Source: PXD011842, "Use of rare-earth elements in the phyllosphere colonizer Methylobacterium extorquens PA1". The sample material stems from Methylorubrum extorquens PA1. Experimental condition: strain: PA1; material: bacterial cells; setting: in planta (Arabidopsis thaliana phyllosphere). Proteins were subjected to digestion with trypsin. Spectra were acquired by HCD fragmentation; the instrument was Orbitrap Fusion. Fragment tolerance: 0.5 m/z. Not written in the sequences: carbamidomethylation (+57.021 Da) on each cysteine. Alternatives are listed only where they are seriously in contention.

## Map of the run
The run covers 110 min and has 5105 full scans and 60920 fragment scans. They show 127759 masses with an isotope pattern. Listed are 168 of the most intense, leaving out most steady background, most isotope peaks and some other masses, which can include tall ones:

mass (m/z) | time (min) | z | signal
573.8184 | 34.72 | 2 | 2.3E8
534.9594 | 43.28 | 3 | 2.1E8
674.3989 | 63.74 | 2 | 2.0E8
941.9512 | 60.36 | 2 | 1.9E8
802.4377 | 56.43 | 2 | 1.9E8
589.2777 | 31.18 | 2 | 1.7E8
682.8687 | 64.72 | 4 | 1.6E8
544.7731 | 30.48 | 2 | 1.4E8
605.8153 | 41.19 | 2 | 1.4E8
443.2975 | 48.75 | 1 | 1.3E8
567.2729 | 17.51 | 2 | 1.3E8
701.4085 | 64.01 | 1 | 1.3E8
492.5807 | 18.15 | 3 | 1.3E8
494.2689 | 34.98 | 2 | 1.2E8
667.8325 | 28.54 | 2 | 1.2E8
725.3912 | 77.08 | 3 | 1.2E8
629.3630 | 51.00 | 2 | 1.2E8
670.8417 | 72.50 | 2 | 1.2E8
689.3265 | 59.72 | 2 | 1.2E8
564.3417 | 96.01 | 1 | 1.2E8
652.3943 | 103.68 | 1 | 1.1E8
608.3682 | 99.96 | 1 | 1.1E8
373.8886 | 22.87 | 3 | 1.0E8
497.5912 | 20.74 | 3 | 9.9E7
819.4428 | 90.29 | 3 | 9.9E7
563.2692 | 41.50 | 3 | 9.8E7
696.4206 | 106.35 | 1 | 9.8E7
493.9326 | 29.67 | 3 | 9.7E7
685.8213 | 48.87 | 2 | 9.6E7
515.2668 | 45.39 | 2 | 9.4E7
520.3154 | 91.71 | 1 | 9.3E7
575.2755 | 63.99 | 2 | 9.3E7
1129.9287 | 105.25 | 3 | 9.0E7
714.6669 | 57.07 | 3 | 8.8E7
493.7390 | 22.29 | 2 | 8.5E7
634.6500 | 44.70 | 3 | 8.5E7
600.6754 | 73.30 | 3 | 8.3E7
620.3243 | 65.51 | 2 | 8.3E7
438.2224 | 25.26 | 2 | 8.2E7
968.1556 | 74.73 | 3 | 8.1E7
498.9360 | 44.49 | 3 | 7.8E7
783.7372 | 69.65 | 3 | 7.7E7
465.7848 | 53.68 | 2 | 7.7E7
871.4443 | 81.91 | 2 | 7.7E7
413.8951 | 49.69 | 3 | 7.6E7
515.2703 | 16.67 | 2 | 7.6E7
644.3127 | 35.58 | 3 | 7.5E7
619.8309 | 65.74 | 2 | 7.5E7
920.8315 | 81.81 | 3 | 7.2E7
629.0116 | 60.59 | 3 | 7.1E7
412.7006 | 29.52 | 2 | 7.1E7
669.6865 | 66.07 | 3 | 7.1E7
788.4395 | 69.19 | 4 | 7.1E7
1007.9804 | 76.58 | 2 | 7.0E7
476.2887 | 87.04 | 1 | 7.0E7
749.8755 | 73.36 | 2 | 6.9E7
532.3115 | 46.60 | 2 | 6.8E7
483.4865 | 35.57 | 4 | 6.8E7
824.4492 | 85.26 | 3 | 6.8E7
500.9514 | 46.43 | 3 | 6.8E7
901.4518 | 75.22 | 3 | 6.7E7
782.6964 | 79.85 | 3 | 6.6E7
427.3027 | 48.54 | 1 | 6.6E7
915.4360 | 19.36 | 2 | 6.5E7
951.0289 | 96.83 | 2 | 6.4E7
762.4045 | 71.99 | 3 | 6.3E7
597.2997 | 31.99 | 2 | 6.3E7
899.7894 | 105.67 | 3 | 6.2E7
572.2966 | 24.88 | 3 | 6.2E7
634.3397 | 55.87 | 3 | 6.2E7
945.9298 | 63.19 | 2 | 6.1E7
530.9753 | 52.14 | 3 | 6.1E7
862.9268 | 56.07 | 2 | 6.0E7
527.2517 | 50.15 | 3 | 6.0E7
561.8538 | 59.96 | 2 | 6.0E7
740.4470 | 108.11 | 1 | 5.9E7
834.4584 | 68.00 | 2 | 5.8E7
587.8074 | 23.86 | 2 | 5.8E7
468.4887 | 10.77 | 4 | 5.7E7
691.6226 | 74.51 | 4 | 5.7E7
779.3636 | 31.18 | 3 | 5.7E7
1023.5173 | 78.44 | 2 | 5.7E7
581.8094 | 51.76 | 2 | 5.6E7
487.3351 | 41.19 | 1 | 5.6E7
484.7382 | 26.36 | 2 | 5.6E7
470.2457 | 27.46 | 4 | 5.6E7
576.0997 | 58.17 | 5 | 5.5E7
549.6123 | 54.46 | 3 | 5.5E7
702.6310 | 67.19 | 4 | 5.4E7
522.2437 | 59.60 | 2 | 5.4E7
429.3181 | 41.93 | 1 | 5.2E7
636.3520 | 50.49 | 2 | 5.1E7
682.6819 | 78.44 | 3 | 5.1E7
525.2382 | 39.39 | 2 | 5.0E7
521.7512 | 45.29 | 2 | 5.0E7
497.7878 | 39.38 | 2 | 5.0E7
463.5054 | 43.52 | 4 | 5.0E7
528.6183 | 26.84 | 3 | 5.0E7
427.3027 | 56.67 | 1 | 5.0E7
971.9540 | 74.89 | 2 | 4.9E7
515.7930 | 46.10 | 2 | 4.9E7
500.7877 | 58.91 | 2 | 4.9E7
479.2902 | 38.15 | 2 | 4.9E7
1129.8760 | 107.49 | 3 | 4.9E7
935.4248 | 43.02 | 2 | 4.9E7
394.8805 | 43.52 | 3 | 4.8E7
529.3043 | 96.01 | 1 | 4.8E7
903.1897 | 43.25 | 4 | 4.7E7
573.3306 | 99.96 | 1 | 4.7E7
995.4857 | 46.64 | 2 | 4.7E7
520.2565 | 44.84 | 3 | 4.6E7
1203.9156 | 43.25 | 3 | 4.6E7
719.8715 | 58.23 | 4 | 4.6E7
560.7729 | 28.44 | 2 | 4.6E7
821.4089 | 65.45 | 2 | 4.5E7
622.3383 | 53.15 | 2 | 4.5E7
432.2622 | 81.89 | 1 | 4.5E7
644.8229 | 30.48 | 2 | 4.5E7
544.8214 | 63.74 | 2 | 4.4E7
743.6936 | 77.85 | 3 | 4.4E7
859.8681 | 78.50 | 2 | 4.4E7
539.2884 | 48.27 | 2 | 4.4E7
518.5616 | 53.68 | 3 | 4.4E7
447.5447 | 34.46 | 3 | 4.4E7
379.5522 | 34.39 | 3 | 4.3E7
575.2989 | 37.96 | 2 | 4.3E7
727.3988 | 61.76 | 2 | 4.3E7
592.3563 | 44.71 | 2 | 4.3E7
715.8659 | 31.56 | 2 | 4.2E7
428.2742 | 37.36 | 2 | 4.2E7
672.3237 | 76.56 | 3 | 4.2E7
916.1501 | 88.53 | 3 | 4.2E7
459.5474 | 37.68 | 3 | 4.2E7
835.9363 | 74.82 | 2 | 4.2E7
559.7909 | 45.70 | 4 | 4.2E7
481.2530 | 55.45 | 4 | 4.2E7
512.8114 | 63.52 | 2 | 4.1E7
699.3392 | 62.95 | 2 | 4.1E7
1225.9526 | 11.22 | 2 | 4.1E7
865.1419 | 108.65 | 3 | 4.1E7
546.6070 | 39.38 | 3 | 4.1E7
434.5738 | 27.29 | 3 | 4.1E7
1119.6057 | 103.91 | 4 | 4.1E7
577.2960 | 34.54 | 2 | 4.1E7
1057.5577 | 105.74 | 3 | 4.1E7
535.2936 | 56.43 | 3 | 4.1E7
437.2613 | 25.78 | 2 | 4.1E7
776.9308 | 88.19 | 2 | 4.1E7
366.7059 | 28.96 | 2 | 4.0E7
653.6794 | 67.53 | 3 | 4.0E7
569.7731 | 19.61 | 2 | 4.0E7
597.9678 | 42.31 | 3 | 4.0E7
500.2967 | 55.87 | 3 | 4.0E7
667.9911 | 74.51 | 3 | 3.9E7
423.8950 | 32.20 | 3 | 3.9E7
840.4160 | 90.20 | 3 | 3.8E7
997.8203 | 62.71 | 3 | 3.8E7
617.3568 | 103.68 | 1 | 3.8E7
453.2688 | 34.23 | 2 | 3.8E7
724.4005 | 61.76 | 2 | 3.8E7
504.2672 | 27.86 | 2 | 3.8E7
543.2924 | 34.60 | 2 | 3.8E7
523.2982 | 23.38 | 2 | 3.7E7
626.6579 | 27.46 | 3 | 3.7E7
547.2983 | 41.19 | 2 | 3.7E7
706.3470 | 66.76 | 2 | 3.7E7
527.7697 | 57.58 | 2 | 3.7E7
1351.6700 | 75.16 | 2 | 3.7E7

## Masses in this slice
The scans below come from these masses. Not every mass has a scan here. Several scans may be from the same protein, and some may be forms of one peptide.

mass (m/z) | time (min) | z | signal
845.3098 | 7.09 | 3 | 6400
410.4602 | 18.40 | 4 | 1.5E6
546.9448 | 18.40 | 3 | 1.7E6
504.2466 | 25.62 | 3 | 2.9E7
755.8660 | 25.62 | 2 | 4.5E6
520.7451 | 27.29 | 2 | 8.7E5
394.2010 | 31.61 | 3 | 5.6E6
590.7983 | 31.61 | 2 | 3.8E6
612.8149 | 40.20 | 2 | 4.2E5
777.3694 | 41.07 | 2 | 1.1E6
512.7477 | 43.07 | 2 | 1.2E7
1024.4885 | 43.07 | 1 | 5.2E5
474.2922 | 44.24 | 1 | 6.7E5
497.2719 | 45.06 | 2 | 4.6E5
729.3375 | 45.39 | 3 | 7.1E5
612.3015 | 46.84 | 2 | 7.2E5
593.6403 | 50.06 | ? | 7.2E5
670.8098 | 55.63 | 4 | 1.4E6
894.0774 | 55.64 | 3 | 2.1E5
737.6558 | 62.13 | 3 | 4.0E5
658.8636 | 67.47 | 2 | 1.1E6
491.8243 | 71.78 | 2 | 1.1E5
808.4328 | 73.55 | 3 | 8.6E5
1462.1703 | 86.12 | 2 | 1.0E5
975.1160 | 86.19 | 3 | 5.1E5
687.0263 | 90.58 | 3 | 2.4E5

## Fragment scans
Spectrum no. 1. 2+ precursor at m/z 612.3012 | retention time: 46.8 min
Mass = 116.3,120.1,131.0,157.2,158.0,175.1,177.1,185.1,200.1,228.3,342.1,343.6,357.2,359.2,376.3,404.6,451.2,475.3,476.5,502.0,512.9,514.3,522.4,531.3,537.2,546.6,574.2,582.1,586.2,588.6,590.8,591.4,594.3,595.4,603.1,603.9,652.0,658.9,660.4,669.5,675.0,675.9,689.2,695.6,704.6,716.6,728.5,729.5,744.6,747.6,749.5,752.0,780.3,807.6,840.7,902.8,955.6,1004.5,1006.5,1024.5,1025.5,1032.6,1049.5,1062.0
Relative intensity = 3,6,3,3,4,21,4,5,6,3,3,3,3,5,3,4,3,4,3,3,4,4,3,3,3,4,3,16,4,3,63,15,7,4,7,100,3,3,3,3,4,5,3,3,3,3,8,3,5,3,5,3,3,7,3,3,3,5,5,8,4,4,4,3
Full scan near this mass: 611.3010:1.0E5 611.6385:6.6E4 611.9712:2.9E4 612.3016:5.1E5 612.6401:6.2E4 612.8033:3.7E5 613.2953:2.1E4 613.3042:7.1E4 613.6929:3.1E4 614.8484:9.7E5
Peaks accounted for: 175.1 y1 +R; 531.3 y4 +NIE; 1024.5 y9; 200.1 b1 +[Carbamyl]-R; 475.3 b4 +GFA; 1049.5 b9; 157.2 y1-H2O; 514.3 y4-NH3; 1006.5 y9-H2O; 1032.6 b9-NH3; 376.3 a3; 120.1 immonium F; 1025.5 y9 M+1
Interpretation: [Carbamyl]-RGFASMNIER, 0.80; else something else, 0.20
Protein: Stress-induced protein (BK022_05095, A0A1S1P8H1, Methylorubrum extorquens), if the peptide is right

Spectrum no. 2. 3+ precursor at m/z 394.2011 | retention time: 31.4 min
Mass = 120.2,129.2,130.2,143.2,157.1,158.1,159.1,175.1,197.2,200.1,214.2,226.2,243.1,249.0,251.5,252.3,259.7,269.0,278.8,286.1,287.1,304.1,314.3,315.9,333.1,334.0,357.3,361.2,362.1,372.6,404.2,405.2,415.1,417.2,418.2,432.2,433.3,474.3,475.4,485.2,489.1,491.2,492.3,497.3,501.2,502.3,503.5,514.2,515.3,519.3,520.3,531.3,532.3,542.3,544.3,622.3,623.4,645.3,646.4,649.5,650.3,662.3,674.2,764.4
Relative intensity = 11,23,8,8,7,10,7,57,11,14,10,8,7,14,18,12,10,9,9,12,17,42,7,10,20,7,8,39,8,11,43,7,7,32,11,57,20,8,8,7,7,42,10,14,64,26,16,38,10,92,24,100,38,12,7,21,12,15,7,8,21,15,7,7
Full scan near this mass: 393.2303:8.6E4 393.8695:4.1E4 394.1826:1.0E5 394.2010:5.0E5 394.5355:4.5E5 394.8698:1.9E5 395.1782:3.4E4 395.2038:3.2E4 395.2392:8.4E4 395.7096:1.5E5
Peaks accounted for: 175.1 y1 +R; 304.1 y2 +E; 417.2 y3 +I; 531.3 y4 +N; 662.3 y5 +M; 214.2 b2 +RG; 361.2 b3 +F; 432.2 b4 +A; 519.3 b5 +S; 650.3 b6 +M; 764.4 b7 +N; 157.1 y1-H2O; 158.1 y1-NH3; 286.1 y2-H2O; 287.1 y2-NH3; 514.2 y4-NH3; 415.1 b4-NH3; 501.2 b5-H2O; 129.2 a1; 333.1 a3; 404.2 a4; 362.1 b3 M+1; 418.2 y3 M+1; 433.3 b4 M+1; 502.3 b5-H2O M+1; 515.3 y4-NH3 M+1; 520.3 b5 M+1; 532.3 y4 M+1
Interpretation: RGFASMNIER, 0.99
Protein: Stress-induced protein (BK022_05095, A0A1S1P8H1, Methylorubrum extorquens)

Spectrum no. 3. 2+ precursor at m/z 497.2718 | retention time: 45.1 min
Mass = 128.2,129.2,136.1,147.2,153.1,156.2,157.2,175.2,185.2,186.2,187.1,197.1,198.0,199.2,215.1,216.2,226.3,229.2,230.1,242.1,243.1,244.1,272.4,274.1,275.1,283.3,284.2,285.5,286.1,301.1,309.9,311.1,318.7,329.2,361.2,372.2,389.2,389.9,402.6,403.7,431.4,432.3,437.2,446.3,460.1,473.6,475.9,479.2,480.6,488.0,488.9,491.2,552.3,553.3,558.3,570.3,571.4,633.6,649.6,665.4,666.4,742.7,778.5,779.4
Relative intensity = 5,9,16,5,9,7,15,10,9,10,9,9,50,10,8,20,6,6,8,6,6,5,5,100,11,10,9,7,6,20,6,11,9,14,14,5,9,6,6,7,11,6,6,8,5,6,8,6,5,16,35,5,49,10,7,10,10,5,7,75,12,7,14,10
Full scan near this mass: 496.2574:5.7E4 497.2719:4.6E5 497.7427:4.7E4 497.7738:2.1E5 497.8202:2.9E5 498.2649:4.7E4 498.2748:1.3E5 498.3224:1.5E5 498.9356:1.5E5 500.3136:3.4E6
Peaks accounted for: 175.2 y1 +R; 274.1 y2 +V; 389.2 y3 +D; 552.3 y4 +Y; 665.4 y5 +L; 778.5 y6 +I; 389.9 y6^2+; 216.2 b3 +GSA; 329.2 b4 +I; 157.2 y1-H2O; 372.2 y3-NH3; 198.0 b3-H2O; 311.1 b4-H2O; 136.1 immonium Y; 553.3 y4 M+1; 666.4 y5 M+1
Interpretation: GSAILYDVR, 0.99
Protein: Carotenoid 1,2-hydratase (BK022_22795, A0A1S1P192, Methylorubrum extorquens)

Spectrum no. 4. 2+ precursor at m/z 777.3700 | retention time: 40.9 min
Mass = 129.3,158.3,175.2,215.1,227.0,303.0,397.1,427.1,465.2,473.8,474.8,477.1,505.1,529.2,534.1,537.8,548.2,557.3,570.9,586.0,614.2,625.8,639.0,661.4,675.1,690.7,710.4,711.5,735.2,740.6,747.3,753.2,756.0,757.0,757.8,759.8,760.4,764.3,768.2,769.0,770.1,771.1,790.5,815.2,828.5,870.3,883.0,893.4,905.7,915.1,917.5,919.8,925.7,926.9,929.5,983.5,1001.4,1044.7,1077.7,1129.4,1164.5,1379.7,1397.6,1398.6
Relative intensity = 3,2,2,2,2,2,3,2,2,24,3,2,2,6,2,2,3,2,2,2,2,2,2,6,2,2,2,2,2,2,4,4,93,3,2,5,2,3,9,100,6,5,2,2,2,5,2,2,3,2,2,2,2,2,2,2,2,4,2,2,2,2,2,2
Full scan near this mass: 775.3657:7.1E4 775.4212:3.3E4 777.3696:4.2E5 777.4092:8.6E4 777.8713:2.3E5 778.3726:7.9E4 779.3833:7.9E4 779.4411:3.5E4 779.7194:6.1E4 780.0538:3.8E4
Peaks accounted for: 175.2 y1 +R; 548.2 y6; 661.4 y7 +L; 473.8 y9^2+ +RE; 764.3 b6; 893.4 b7 +E; 747.3 b6-NH3; 768.2 precursor-H2O^2+
Interpretation: [Carbamyl]-SFSQDRELASSAGR, 0.85; else something else, 0.15
Protein: Stress-induced protein (BK022_05095, A0A1S1P8H1, Methylorubrum extorquens)

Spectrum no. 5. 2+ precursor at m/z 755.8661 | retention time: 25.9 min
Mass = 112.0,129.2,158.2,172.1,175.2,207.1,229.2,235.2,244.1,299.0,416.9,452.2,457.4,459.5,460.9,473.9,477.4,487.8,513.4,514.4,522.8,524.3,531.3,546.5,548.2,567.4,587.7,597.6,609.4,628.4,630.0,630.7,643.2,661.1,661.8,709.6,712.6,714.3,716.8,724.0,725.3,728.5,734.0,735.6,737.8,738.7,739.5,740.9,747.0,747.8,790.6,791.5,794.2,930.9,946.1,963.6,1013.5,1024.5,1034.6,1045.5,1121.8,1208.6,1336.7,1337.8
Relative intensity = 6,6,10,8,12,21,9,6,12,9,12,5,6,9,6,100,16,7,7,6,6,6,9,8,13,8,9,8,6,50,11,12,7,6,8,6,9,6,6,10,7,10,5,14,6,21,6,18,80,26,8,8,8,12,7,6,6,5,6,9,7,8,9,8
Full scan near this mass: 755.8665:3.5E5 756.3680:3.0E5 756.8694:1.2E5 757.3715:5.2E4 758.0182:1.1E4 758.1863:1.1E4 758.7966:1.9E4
Peaks accounted for: 175.2 y1 +R; 477.4 y5; 790.6 y8 +ELA; 473.9 y9^2+ +R; 712.6 y13^2+; 235.2 b2 +SF; 963.6 b8; 1034.6 b9 +A; 1121.8 b10 +S; 1208.6 b11 +S; 1336.7 b13 +AG; 158.2 y1-NH3; 630.0 y12-H2O^2+; 207.1 a2; 531.3 y6-NH3 or y10^2+; 548.2 y6 or b5-NH3; 747.0 precursor-H2O^2+; 1337.8 b13 M+1
Interpretation: SFSQDRELASSAGR, 0.99
Protein: Stress-induced protein (BK022_05095, A0A1S1P8H1, Methylorubrum extorquens)

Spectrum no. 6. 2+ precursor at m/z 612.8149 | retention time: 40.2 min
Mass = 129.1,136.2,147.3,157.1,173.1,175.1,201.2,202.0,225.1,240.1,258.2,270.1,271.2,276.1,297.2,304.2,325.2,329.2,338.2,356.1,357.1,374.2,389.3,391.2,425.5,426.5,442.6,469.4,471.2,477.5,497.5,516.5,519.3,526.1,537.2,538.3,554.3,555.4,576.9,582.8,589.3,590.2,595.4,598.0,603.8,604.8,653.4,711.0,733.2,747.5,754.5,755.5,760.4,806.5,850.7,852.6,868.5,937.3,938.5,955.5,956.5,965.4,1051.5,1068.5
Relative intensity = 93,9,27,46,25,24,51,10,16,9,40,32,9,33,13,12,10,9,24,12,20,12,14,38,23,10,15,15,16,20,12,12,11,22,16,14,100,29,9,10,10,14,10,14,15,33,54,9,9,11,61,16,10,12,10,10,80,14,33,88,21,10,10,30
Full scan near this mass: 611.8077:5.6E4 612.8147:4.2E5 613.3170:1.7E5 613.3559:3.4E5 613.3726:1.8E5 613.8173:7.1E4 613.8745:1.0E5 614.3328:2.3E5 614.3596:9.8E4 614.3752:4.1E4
Peaks accounted for: 175.1 y1 +R; 304.2 y2 +E; 391.2 y3 +S; 554.3 y4 +Y; 653.4 y5 +V; 754.5 y6 +T; 868.5 y7 +N; 955.5 y8 +S; 1068.5 y9 +L; 157.1 b2 +GV; 270.1 b3 +L; 357.1 b4 +S; 471.2 b5 +N; 374.2 y3-NH3; 537.2 y4-NH3; 1051.5 y9-NH3; 129.1 a2; 329.2 a4; 806.5 a8; 603.8 precursor-H2O^2+; 136.2 immonium Y; 555.4 y4 M+1; 755.5 y6 M+1; 956.5 y8 M+1
Interpretation: GVLSNTVYSER, 0.99
Protein: YcaO-like family protein (KEC54_15110, A0AAX3WAH0, Methylorubrum extorquens)

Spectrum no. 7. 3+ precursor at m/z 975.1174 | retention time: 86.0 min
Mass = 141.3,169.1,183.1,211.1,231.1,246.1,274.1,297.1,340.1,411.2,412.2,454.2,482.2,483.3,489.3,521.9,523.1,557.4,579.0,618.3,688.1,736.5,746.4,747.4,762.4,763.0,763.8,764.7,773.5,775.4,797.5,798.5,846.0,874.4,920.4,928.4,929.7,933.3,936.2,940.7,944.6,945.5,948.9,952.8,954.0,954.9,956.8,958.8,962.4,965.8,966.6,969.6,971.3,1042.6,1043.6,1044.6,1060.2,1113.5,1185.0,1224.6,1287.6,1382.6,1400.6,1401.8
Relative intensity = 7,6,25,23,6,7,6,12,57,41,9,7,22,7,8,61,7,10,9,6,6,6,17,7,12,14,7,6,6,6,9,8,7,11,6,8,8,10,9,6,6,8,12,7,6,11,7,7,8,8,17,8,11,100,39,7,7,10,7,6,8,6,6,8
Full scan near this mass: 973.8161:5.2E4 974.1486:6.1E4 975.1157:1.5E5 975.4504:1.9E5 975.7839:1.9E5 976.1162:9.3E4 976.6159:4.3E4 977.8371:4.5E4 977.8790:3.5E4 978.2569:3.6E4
Peaks accounted for: 246.1 y2 +VK; 489.3 y5 +GGE; 618.3 y6 +E; 746.4 y8 +GA; 874.4 y9 +Q; 945.5 y10 +A; 1042.6 y11 +P; 521.9 y11^2+; 1113.5 y12 +A; 557.4 y12^2+; 762.4 y16^2+; 231.1 b2 +TE; 579.0 b10^2+; 1287.6 b11 +M; 1400.6 b12 +I; 775.4 b7-H2O; 1382.6 b12-H2O; 747.4 y8 M+1; 1043.6 y11 M+1
Interpretation: TEDDGFQYEAMIPIEAAPAQGAEGGEVK, 0.99
Protein: Transcription activator effector binding (Mchl_2946, B7KQM1, Methylorubrum extorquens)

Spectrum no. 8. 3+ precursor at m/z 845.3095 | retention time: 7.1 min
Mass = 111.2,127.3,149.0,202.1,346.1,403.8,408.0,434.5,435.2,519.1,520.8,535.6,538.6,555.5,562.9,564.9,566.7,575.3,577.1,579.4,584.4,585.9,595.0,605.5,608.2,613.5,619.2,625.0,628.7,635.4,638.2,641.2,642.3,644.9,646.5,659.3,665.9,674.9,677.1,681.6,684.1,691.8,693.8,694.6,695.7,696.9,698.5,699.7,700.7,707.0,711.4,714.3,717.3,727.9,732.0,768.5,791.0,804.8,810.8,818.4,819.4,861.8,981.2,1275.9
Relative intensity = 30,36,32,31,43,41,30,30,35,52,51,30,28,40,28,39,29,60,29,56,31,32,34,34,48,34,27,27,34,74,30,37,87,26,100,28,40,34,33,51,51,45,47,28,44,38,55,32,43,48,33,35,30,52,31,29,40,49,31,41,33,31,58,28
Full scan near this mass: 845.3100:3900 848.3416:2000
Peaks accounted for: no assignments
Interpretation: unidentified

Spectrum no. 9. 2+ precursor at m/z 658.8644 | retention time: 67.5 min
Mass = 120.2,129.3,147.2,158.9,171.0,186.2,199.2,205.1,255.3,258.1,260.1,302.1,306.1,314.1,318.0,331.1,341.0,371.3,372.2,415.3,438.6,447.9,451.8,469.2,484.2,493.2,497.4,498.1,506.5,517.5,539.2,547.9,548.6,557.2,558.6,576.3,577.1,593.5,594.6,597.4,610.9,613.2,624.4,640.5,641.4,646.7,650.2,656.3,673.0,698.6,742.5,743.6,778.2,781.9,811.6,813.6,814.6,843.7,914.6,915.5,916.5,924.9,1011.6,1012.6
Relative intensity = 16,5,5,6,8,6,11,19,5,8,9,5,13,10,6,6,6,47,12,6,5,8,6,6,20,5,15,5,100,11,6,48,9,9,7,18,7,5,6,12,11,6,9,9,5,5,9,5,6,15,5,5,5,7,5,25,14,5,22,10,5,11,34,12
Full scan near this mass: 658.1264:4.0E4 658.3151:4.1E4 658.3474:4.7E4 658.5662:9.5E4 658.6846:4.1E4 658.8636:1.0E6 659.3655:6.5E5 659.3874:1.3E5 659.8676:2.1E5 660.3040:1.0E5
Peaks accounted for: 371.3 y3 +PVR; 484.2 y4 +L; 597.4 y5 +L; 698.6 y6 +T; 813.6 y7 +D; 914.6 y8 +T; 1011.6 y9 +P; 506.5 y9^2+; 557.2 y10^2+ +T; 205.1 b2 +FG; 306.1 b3 +T; 497.4 y9-H2O^2+; 547.9 y10-H2O^2+; 650.2 precursor-H2O^2+; 372.2 y3 M+1; 814.6 y7 M+1; 915.5 y8 M+1; 1012.6 y9 M+1
Interpretation: FGTPTDTLLPVR, 0.99
Protein: YcaO-like family protein (KEC54_15110, A0AAX3WAH0, Methylorubrum extorquens)

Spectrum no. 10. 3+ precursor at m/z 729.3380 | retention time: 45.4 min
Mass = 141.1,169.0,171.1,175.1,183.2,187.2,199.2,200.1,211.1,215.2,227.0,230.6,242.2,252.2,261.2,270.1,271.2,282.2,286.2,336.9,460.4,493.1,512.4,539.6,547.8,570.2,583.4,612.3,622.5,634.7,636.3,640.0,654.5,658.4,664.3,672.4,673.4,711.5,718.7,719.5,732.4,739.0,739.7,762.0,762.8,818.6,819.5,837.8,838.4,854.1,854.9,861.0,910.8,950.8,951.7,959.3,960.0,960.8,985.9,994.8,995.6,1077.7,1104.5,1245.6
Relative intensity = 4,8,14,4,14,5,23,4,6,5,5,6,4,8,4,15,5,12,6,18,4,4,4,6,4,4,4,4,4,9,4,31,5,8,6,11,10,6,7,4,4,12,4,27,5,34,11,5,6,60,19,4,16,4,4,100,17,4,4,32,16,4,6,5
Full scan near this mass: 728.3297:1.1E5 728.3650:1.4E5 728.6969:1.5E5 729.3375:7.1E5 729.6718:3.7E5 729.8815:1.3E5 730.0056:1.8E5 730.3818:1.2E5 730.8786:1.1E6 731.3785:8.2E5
Peaks accounted for: 175.1 y1 +R; 460.4 y3 +RE; 672.4 y5 +PD; 336.9 y5^2+; 762.0 y13^2+; 818.6 y14^2+ +L; 854.1 y15^2+ +A; 910.8 y16^2+ +I; 959.3 y17^2+ +P; 640.0 y17^3+; 994.8 y18^2+ +A; 199.2 b2 +TP; 270.1 b3 +A; 664.3 b7; 286.2 y2-H2O; 252.2 b3-H2O; 171.1 a2; 242.2 a3
Interpretation: TPAPIALSACGEACDPDRER, 0.99
Protein: YcaO-like family protein (KEC54_15110, A0AAX3WAH0, Methylorubrum extorquens)

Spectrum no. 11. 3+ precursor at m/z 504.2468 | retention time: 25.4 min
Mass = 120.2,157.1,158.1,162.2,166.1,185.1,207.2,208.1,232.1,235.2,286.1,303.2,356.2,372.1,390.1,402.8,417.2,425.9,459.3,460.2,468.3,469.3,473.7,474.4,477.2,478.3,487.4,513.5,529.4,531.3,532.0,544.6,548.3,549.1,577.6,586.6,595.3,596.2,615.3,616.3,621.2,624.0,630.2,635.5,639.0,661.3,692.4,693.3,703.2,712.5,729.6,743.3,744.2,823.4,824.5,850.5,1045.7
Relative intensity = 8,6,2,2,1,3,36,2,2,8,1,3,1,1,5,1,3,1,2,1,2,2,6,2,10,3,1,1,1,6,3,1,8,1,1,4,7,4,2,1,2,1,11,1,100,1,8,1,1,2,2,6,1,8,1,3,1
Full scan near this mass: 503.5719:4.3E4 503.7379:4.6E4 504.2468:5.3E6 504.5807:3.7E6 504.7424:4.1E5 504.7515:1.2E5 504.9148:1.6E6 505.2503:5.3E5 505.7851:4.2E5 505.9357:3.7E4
The same neutral mass as scan 5, in a different charge state and at about the same time. Shared peaks include scan 5's b2, y5 and y13^2+.
Peaks accounted for: 303.2 y3 +AGR; 390.1 y4 +S; 477.2 y5 +S; 548.3 y6 +A; 595.3 y11^2+; 639.0 y12^2+ +S; 712.5 y13^2+ +F; 235.2 b2 +SF; 850.5 b7; 157.1 y1-H2O; 207.2 a2; 630.2 y12-H2O^2+ or y12-NH3^2+; 120.2 immonium F; 478.3 y5 M+1; 549.1 y6 M+1
Interpretation: SFSQDRELASSAGR, 0.99
Protein: Stress-induced protein (BK022_05095, A0A1S1P8H1, Methylorubrum extorquens)

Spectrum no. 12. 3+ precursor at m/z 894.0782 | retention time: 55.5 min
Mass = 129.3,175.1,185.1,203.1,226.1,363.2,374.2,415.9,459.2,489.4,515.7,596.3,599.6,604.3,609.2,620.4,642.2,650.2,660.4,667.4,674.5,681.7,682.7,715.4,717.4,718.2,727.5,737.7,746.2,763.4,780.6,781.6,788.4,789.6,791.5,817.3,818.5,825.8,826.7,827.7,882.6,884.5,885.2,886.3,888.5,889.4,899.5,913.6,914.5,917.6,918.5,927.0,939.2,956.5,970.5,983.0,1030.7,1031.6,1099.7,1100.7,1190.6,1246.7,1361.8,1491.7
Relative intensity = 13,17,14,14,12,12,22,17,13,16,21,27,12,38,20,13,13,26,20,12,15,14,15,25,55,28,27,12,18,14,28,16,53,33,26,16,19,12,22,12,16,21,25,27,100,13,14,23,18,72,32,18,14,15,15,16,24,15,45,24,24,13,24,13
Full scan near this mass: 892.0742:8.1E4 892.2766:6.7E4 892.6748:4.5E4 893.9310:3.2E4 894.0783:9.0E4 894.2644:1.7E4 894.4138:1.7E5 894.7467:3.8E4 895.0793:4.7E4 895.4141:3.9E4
Peaks accounted for: 175.1 y1 +R; 374.2 y3 +AK; 489.4 y4 +D; 604.3 y5 +D; 717.4 y6 +L; 788.4 y7 +A; 917.6 y8 +E; 1030.7 y9 +L; 1190.6 y10 +C; 660.4 y11^2+ +E; 791.5 y13^2+ +FD; 884.5 y15^2+ +GE; 185.1 b2 +IA; 599.6 b5 +ERE; 727.5 b6 +Q; 913.6 b8 +GE; 970.5 b9 +G; 1099.7 b10 +E; 1246.7 b11 +F; 1361.8 b12 +D; 681.7 b12^2+; 746.2 b13^2+ +E; 825.8 b14^2+ +C; 882.6 b15^2+ +L; 899.5 y8-H2O; 888.5 precursor-H2O^3+; 789.6 y7 M+1; 918.5 y8 M+1; 1031.6 y9 M+1; 1100.7 b10 M+1
Interpretation: IAEREQGEGEFDECLEALDDAKR, 0.99
Protein: Histidine kinase (KEC54_10455, A0AAX3WND9, Methylorubrum extorquens)

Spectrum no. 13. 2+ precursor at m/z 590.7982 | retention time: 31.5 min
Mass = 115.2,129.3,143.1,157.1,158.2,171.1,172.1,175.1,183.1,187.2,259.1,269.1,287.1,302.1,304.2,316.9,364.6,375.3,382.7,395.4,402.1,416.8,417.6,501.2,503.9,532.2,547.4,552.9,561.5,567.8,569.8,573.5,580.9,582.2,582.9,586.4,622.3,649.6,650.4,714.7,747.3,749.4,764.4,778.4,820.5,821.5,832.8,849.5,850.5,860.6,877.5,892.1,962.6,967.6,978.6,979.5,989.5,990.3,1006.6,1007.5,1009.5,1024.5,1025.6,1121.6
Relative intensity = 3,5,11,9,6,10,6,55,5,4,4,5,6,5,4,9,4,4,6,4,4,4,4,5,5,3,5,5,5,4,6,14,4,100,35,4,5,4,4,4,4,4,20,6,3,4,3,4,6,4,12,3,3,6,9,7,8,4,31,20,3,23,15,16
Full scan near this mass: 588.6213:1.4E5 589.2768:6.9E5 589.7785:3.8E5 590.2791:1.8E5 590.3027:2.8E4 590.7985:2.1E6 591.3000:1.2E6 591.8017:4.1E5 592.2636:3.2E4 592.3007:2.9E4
Same neutral mass as scan 2, at another charge and at about the same time. Shared peaks include that scan's b7, y1 and y2.
Peaks accounted for: 175.1 y1 +R; 304.2 y2 +E; 749.4 y6; 375.3 y6^2+; 820.5 y7 +A; 967.6 y8 +F; 1024.5 y9 +G; 764.4 b7; 877.5 b8 +I; 1006.6 b9 +E; 157.1 y1-H2O; 501.2 b5-H2O; 316.9 b6-H2O^2+; 747.3 b7-NH3; 989.5 b9-NH3; 849.5 a8; 978.6 a9; 582.2 precursor-H2O^2+; 990.3 b9-NH3 M+1; 1007.5 b9 M+1; 1025.6 y9 M+1
Interpretation: RGFASMNIER, 0.99
Protein: Stress-induced protein (BK022_05095, A0A1S1P8H1, Methylorubrum extorquens)

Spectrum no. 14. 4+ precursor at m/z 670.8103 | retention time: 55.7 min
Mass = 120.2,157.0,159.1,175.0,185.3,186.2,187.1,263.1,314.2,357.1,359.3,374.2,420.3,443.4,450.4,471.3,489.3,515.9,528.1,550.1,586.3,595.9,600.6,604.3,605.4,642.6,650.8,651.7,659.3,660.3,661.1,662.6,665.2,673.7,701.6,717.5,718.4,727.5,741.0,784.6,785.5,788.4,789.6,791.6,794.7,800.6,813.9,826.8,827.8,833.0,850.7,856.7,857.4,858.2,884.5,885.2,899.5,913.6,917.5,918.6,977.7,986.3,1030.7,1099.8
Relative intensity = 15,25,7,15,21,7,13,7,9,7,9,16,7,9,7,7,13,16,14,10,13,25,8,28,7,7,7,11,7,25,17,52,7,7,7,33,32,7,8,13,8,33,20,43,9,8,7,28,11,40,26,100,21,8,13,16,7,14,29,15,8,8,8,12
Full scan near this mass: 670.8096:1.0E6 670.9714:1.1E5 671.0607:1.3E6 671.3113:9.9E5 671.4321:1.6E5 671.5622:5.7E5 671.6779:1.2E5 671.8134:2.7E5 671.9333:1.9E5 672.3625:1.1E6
Same neutral mass as scan 12, at another charge and at about the same time. Shared peaks include that scan's y4, y5, y6, y7, y8, y11^2+, y13^2+ and y15^2+.
Peaks accounted for: 175.0 y1 +R; 374.2 y3 +AK; 489.3 y4 +D; 604.3 y5 +D; 717.5 y6 +L; 359.3 y6^2+; 788.4 y7 +A; 917.5 y8 +E; 515.9 y9^2+ +L; 595.9 y10^2+ +C; 660.3 y11^2+ +E; 791.6 y13^2+ +FD; 528.1 y13^3+; 884.5 y15^2+ +GE; 977.7 y17^2+ +GE; 833.0 y21^3+; 185.3 b2 +IA; 314.2 b3 +E; 727.5 b6 +REQ; 784.6 b7 +G; 913.6 b8 +E; 550.1 b10^2+ +GE; 471.3 y4-H2O; 586.3 y5-H2O; 899.5 y8-H2O; 157.0 a2 or y1-H2O; 120.2 immonium F; 605.4 y5 M+1; 785.5 b7 M+1; 789.6 y7 M+1; 918.6 y8 M+1
Interpretation: IAEREQGEGEFDECLEALDDAKR, 0.99
Protein: Histidine kinase (KEC54_10455, A0AAX3WND9, Methylorubrum extorquens)

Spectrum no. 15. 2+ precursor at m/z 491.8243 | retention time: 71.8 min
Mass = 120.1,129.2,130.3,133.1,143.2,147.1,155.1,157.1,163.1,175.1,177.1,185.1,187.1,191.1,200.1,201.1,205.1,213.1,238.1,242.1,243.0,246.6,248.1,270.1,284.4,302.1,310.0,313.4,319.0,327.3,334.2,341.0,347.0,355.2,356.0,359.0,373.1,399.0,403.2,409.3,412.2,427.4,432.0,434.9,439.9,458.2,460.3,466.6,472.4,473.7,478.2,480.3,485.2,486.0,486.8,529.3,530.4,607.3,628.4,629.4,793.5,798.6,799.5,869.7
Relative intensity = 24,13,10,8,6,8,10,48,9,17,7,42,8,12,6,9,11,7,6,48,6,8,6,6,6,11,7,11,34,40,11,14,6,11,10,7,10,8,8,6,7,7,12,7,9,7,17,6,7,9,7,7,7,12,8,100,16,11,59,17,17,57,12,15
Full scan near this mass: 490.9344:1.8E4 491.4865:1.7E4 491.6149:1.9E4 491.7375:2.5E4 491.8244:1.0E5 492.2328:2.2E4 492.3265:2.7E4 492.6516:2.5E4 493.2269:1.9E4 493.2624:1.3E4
Peaks accounted for: 175.1 y1 +R; 472.4 y4 +LIA; 529.3 y5 +G; 628.4 y6 +V; 798.6 y8 +GL; 869.7 y9 +A; 185.1 b2 +LA; 242.1 b3 +G; 355.2 b4 +L; 157.1 a2; 530.4 y5 M+1; 629.4 y6 M+1; 799.5 y8 M+1
Interpretation: LAGLVGLIAR, 0.99
Protein: Polyprenyl synthetase family protein (KEC54_15340, A0AAX3W995, Methylorubrum extorquens)

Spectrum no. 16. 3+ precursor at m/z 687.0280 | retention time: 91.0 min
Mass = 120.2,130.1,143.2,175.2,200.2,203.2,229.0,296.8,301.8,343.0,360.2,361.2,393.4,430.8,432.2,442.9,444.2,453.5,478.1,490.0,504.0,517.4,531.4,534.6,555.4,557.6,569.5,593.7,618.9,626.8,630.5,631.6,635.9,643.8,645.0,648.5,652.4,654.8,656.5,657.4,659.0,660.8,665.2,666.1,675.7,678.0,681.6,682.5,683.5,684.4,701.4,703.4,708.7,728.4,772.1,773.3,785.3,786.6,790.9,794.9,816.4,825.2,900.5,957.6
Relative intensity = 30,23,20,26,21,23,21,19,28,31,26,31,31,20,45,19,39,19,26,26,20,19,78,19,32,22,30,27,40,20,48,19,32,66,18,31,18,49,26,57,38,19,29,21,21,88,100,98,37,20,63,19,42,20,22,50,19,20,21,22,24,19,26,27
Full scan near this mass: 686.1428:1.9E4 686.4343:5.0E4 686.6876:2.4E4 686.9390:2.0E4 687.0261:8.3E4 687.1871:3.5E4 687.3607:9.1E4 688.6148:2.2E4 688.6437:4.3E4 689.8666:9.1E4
Peaks accounted for: 175.2 y1 +R; 361.2 y3 +GE; 432.2 y4 +A; 531.4 y5 +V; 630.5 y6 +V; 701.4 y7 +A; 900.5 y9 +QA; 957.6 y10 +G; 708.7 y14^2+; 203.2 b2 +AM; 444.2 b5 +LGA; 120.2 immonium F; 631.6 y6 M+1
Interpretation: AMLGALSPFDVGQAAVVAGER, 0.99
Protein: Phosphatidate cytidylyltransferase (BK022_21630, A0A1S1P1C6, Methylorubrum extorquens)

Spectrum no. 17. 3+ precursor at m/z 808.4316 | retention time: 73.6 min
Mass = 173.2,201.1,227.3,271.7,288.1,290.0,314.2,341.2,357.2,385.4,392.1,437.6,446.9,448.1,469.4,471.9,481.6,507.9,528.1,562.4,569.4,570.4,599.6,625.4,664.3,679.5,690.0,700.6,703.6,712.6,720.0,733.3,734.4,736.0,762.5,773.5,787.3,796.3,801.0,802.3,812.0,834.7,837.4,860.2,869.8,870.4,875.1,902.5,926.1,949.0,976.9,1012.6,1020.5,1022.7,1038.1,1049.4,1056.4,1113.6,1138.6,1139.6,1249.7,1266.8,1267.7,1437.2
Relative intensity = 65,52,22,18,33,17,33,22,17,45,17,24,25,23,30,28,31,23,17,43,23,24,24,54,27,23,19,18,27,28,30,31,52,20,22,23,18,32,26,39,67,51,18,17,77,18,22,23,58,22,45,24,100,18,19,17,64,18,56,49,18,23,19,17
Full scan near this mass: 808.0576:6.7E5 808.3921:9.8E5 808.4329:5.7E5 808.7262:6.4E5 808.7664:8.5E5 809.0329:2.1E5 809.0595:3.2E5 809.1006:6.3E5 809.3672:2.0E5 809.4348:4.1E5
Peaks accounted for: 471.9 y8^2+; 1138.6 y10 +PV; 1266.8 y11 +Q; 812.0 y15^2+; 869.8 y16^2+ +D; 926.1 y17^2+ +L; 976.9 y18^2+ +T; 1020.5 y19^2+ +S; 201.1 b2 +SL; 314.2 b3 +L; 385.4 b4 +A; 787.3 y7-H2O; 801.0 b16-H2O^2+; 173.2 a2; 357.2 a4; 802.3 precursor-H2O^3+; 1139.6 y10 M+1
Interpretation: SLLASTLDGEAVQPVHESLSLTR, 0.90
Protein: Carotenoid 1,2-hydratase (BK022_22795, A0A1S1P192, Methylorubrum extorquens)

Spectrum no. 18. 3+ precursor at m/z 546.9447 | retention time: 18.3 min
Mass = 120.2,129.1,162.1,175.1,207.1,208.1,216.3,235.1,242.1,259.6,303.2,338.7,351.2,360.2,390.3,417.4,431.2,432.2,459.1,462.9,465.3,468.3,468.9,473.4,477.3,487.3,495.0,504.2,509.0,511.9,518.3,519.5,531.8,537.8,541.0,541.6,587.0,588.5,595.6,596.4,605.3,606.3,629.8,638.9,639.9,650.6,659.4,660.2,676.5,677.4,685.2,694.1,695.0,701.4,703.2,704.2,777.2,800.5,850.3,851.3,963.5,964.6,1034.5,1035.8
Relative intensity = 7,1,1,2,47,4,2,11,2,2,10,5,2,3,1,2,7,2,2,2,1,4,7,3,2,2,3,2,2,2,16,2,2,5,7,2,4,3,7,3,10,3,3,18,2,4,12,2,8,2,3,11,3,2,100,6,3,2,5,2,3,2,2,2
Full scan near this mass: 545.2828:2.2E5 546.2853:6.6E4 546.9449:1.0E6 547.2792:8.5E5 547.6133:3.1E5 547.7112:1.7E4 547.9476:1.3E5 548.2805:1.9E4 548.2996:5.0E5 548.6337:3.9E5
Compared with scan 11, the neutral mass is about 128.09 Da heavier. Shared peaks include that scan's b2 and b7. Shifted by that mass, divided by the ion's charge: that scan's y3 to 431.2 (y4 here), y4 to 518.3 (y5 here), y5 to 605.3 (y6 here), y6 to 676.5 (y7 here), y11^2+ to 659.4 (y12^2+ here).
Peaks accounted for: 303.2 y2 +RK; 360.2 y3 +G; 431.2 y4 +A; 216.3 y4^2+; 518.3 y5 +S; 605.3 y6 +S; 676.5 y7 +A; 338.7 y7^2+; 537.8 y10^2+ +REL; 659.4 y12^2+ +QD; 703.2 y13^2+ +S; 235.1 b2 +SF; 850.3 b7; 963.5 b8 +L; 1034.5 b9 +A; 694.1 y13-H2O^2+; 207.1 a2; 120.2 immonium F; 519.5 y5 M+1; 606.3 y6 M+1; 677.4 y7 M+1; 851.3 b7 M+1; 964.6 b8 M+1
Interpretation: SFSQDRELASSAGRK, 0.99
Protein: Stress-induced protein (BK022_05095, A0A1S1P8H1, Methylorubrum extorquens)

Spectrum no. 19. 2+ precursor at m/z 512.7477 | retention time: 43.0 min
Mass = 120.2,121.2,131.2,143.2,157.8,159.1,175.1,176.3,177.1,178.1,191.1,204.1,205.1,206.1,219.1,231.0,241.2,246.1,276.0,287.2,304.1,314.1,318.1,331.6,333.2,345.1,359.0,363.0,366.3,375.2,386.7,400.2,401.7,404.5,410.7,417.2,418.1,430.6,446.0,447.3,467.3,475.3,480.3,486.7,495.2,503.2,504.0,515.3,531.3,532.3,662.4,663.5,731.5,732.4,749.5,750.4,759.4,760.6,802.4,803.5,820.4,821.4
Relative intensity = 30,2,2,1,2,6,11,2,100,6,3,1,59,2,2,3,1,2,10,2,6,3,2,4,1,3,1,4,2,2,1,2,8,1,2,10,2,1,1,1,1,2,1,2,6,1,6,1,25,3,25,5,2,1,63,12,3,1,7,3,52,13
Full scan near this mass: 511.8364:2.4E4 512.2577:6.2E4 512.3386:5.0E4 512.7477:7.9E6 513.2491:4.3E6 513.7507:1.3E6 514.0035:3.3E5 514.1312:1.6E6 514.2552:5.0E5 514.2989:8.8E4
Against scan 2, this peptide measures about 156.10 Da lighter. Recurring here: scan 2's y1, y2, y3, y4 and y5. Shifted by that mass: scan 2's b3 to 205.1 (b2 here), b4 to 276.0 (b3 here), b5 to 363.0 (b4 here).
Peaks accounted for: 175.1 y1 +R; 304.1 y2 +E; 417.2 y3 +I; 531.3 y4 +N; 662.4 y5 +M; 749.5 y6 +S; 820.4 y7 +A; 205.1 b2 +GF; 276.0 b3 +A; 363.0 b4 +S; 400.2 y3-NH3; 731.5 y6-H2O; 802.4 y7-H2O; 345.1 b4-H2O; 177.1 a2; 120.2 immonium F; 418.1 y3 M+1; 532.3 y4 M+1; 663.5 y5 M+1; 750.4 y6 M+1; 803.5 y7-H2O M+1; 821.4 y7 M+1
Interpretation: GFASMNIER, 0.99
Protein: Stress-induced protein (BK022_05095, A0A1S1P8H1, Methylorubrum extorquens)

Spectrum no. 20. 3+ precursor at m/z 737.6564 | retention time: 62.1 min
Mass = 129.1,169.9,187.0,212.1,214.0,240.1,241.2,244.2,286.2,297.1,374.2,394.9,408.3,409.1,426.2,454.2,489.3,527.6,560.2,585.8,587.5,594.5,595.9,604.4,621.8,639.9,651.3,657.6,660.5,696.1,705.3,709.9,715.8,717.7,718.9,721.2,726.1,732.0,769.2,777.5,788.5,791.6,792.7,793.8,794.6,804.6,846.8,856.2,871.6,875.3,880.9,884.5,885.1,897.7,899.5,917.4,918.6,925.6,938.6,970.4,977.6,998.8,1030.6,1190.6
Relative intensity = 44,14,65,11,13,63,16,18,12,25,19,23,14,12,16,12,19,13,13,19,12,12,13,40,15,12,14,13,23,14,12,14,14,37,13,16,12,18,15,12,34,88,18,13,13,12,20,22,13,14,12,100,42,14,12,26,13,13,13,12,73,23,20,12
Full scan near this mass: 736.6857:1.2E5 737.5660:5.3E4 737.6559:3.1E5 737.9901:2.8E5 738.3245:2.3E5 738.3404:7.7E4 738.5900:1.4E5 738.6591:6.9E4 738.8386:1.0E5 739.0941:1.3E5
Compared with scan 14, the neutral mass is about 469.26 Da lighter. Recurring here: that scan's y5, y7, y8, y10^2+, y11^2+, y13^2+, y15^2+ and y17^2+.
Peaks accounted for: 374.2 y3 +AKR; 489.3 y4 +D; 604.4 y5 +D; 788.5 y7 +AL; 394.9 y7^2+; 917.4 y8 +E; 1030.6 y9 +L; 1190.6 y10 +C; 595.9 y10^2+; 660.5 y11^2+ +E; 791.6 y13^2+ +FD; 856.2 y14^2+ +E; 884.5 y15^2+ +G; 977.6 y17^2+ +GE; 777.5 b7; 804.6 b14^2+; 286.2 y2-NH3; 899.5 y8-H2O; 240.1 b2-H2O; 297.1 b3-H2O; 426.2 b4-H2O; 717.7 y12^2+ or y6; 732.0 precursor-H2O^3+; 918.6 y8 M+1
Interpretation: EQGEGEFDECLEALDDAKR, 0.99
Protein: Histidine kinase (KEC54_10455, A0AAX3WND9, Methylorubrum extorquens)

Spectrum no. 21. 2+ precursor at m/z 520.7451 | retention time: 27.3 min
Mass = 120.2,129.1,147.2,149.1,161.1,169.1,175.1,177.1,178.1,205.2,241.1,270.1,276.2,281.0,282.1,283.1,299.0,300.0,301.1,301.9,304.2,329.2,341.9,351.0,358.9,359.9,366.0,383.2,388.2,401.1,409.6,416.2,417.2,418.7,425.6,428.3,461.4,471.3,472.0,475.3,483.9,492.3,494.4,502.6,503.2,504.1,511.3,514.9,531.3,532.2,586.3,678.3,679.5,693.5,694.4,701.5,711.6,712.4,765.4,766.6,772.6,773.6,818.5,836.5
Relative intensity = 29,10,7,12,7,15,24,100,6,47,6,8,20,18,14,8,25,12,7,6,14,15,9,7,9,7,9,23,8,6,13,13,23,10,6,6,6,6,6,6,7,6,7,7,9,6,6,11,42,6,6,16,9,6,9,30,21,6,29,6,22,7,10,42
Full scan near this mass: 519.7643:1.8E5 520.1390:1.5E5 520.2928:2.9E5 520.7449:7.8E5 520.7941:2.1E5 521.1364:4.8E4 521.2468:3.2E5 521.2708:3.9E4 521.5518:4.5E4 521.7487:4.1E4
Compared with scan 19, the neutral mass is about 15.99 Da heavier. Shared peaks include that scan's b2, b3, y1, y2, y3 and y4. Moved by the same mass: scan 19's y5 to 678.3, y6 to 765.4, y7 to 836.5.
Peaks accounted for: 175.1 y1 +R; 304.2 y2 +E; 417.2 y3 +I; 531.3 y4 +N; 678.3 y5 +M[Oxidation]; 765.4 y6 +S; 383.2 y6^2+; 836.5 y7 +A; 418.7 y7^2+; 205.2 b2 +GF; 276.2 b3 +A; 177.1 a2; 120.2 immonium F; 532.2 y4 M+1; 679.5 y5 M+1; 766.6 y6 M+1
Interpretation: GFASM[Oxidation]NIER, 0.99
Protein: Stress-induced protein (BK022_05095, A0A1S1P8H1, Methylorubrum extorquens)

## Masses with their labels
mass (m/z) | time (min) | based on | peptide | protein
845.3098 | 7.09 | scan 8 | no label | -
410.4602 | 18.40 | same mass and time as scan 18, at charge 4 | SFSQDRELASSAGRK | Stress-induced protein (A0A1S1P8H1)
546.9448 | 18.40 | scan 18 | SFSQDRELASSAGRK | Stress-induced protein (A0A1S1P8H1)
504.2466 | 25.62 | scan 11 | SFSQDRELASSAGR | Stress-induced protein (A0A1S1P8H1)
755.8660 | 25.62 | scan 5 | SFSQDRELASSAGR | Stress-induced protein (A0A1S1P8H1)
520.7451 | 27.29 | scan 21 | GFASM[Oxidation]NIER | Stress-induced protein (A0A1S1P8H1)
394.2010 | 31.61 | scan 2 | RGFASMNIER | Stress-induced protein (A0A1S1P8H1)
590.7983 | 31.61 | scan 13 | RGFASMNIER | Stress-induced protein (A0A1S1P8H1)
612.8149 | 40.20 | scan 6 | GVLSNTVYSER | YcaO-like family protein (A0AAX3WAH0)
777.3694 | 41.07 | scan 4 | [Carbamyl]-SFSQDRELASSAGR | Stress-induced protein (A0A1S1P8H1)
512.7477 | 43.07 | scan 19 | GFASMNIER | Stress-induced protein (A0A1S1P8H1)
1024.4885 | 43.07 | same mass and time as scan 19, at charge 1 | GFASMNIER | Stress-induced protein (A0A1S1P8H1)
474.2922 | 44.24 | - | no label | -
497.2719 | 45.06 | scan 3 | GSAILYDVR | Carotenoid 1,2-hydratase (A0A1S1P192)
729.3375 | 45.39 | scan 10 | TPAPIALSACGEACDPDRER | YcaO-like family protein (A0AAX3WAH0)
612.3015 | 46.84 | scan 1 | [Carbamyl]-RGFASMNIER (uncertain) | Stress-induced protein (A0A1S1P8H1), if the peptide is right
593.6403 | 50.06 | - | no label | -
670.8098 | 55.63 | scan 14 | IAEREQGEGEFDECLEALDDAKR | Histidine kinase (A0AAX3WND9)
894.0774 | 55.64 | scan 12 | IAEREQGEGEFDECLEALDDAKR | Histidine kinase (A0AAX3WND9)
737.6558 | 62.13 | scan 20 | EQGEGEFDECLEALDDAKR | Histidine kinase (A0AAX3WND9)
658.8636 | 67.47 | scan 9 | FGTPTDTLLPVR | YcaO-like family protein (A0AAX3WAH0)
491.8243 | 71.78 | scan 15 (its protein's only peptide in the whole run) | LAGLVGLIAR | Polyprenyl synthetase family protein (A0AAX3W995) (rests on one peptide)
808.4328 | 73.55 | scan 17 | SLLASTLDGEAVQPVHESLSLTR | Carotenoid 1,2-hydratase (A0A1S1P192)
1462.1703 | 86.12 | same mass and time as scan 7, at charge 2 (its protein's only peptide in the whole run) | TEDDGFQYEAMIPIEAAPAQGAEGGEVK | Transcription activator effector binding (B7KQM1) (rests on one peptide)
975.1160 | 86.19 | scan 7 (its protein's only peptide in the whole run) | TEDDGFQYEAMIPIEAAPAQGAEGGEVK | Transcription activator effector binding (B7KQM1) (rests on one peptide)
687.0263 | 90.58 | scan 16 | AMLGALSPFDVGQAAVVAGER | Phosphatidate cytidylyltransferase (A0A1S1P1C6)

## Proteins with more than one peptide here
- Scans 2, 4, 5, 11, 13, 18, 19 and 21: 4 peptides of Stress-induced protein (BK022_05095, A0A1S1P8H1, Methylorubrum extorquens). These scans cover residues 10-19 and 37-51 of its 62 residues. Scan 1 may belong here too.
- Scans 3 and 17: 2 peptides of Carotenoid 1,2-hydratase (BK022_22795, A0A1S1P192, Methylorubrum extorquens). These scans cover residues 173-181 and 245-267 of its 286 residues.
- Scans 6, 9 and 10: 3 peptides of YcaO-like family protein (KEC54_15110, A0AAX3WAH0, Methylorubrum extorquens). These scans cover residues 290-309, 379-389 and 473-484 of its 539 residues.
- Scans 12, 14 and 20: 2 peptides of Histidine kinase (KEC54_10455, A0AAX3WND9, Methylorubrum extorquens). These scans cover residues 66-88 of its 92 residues.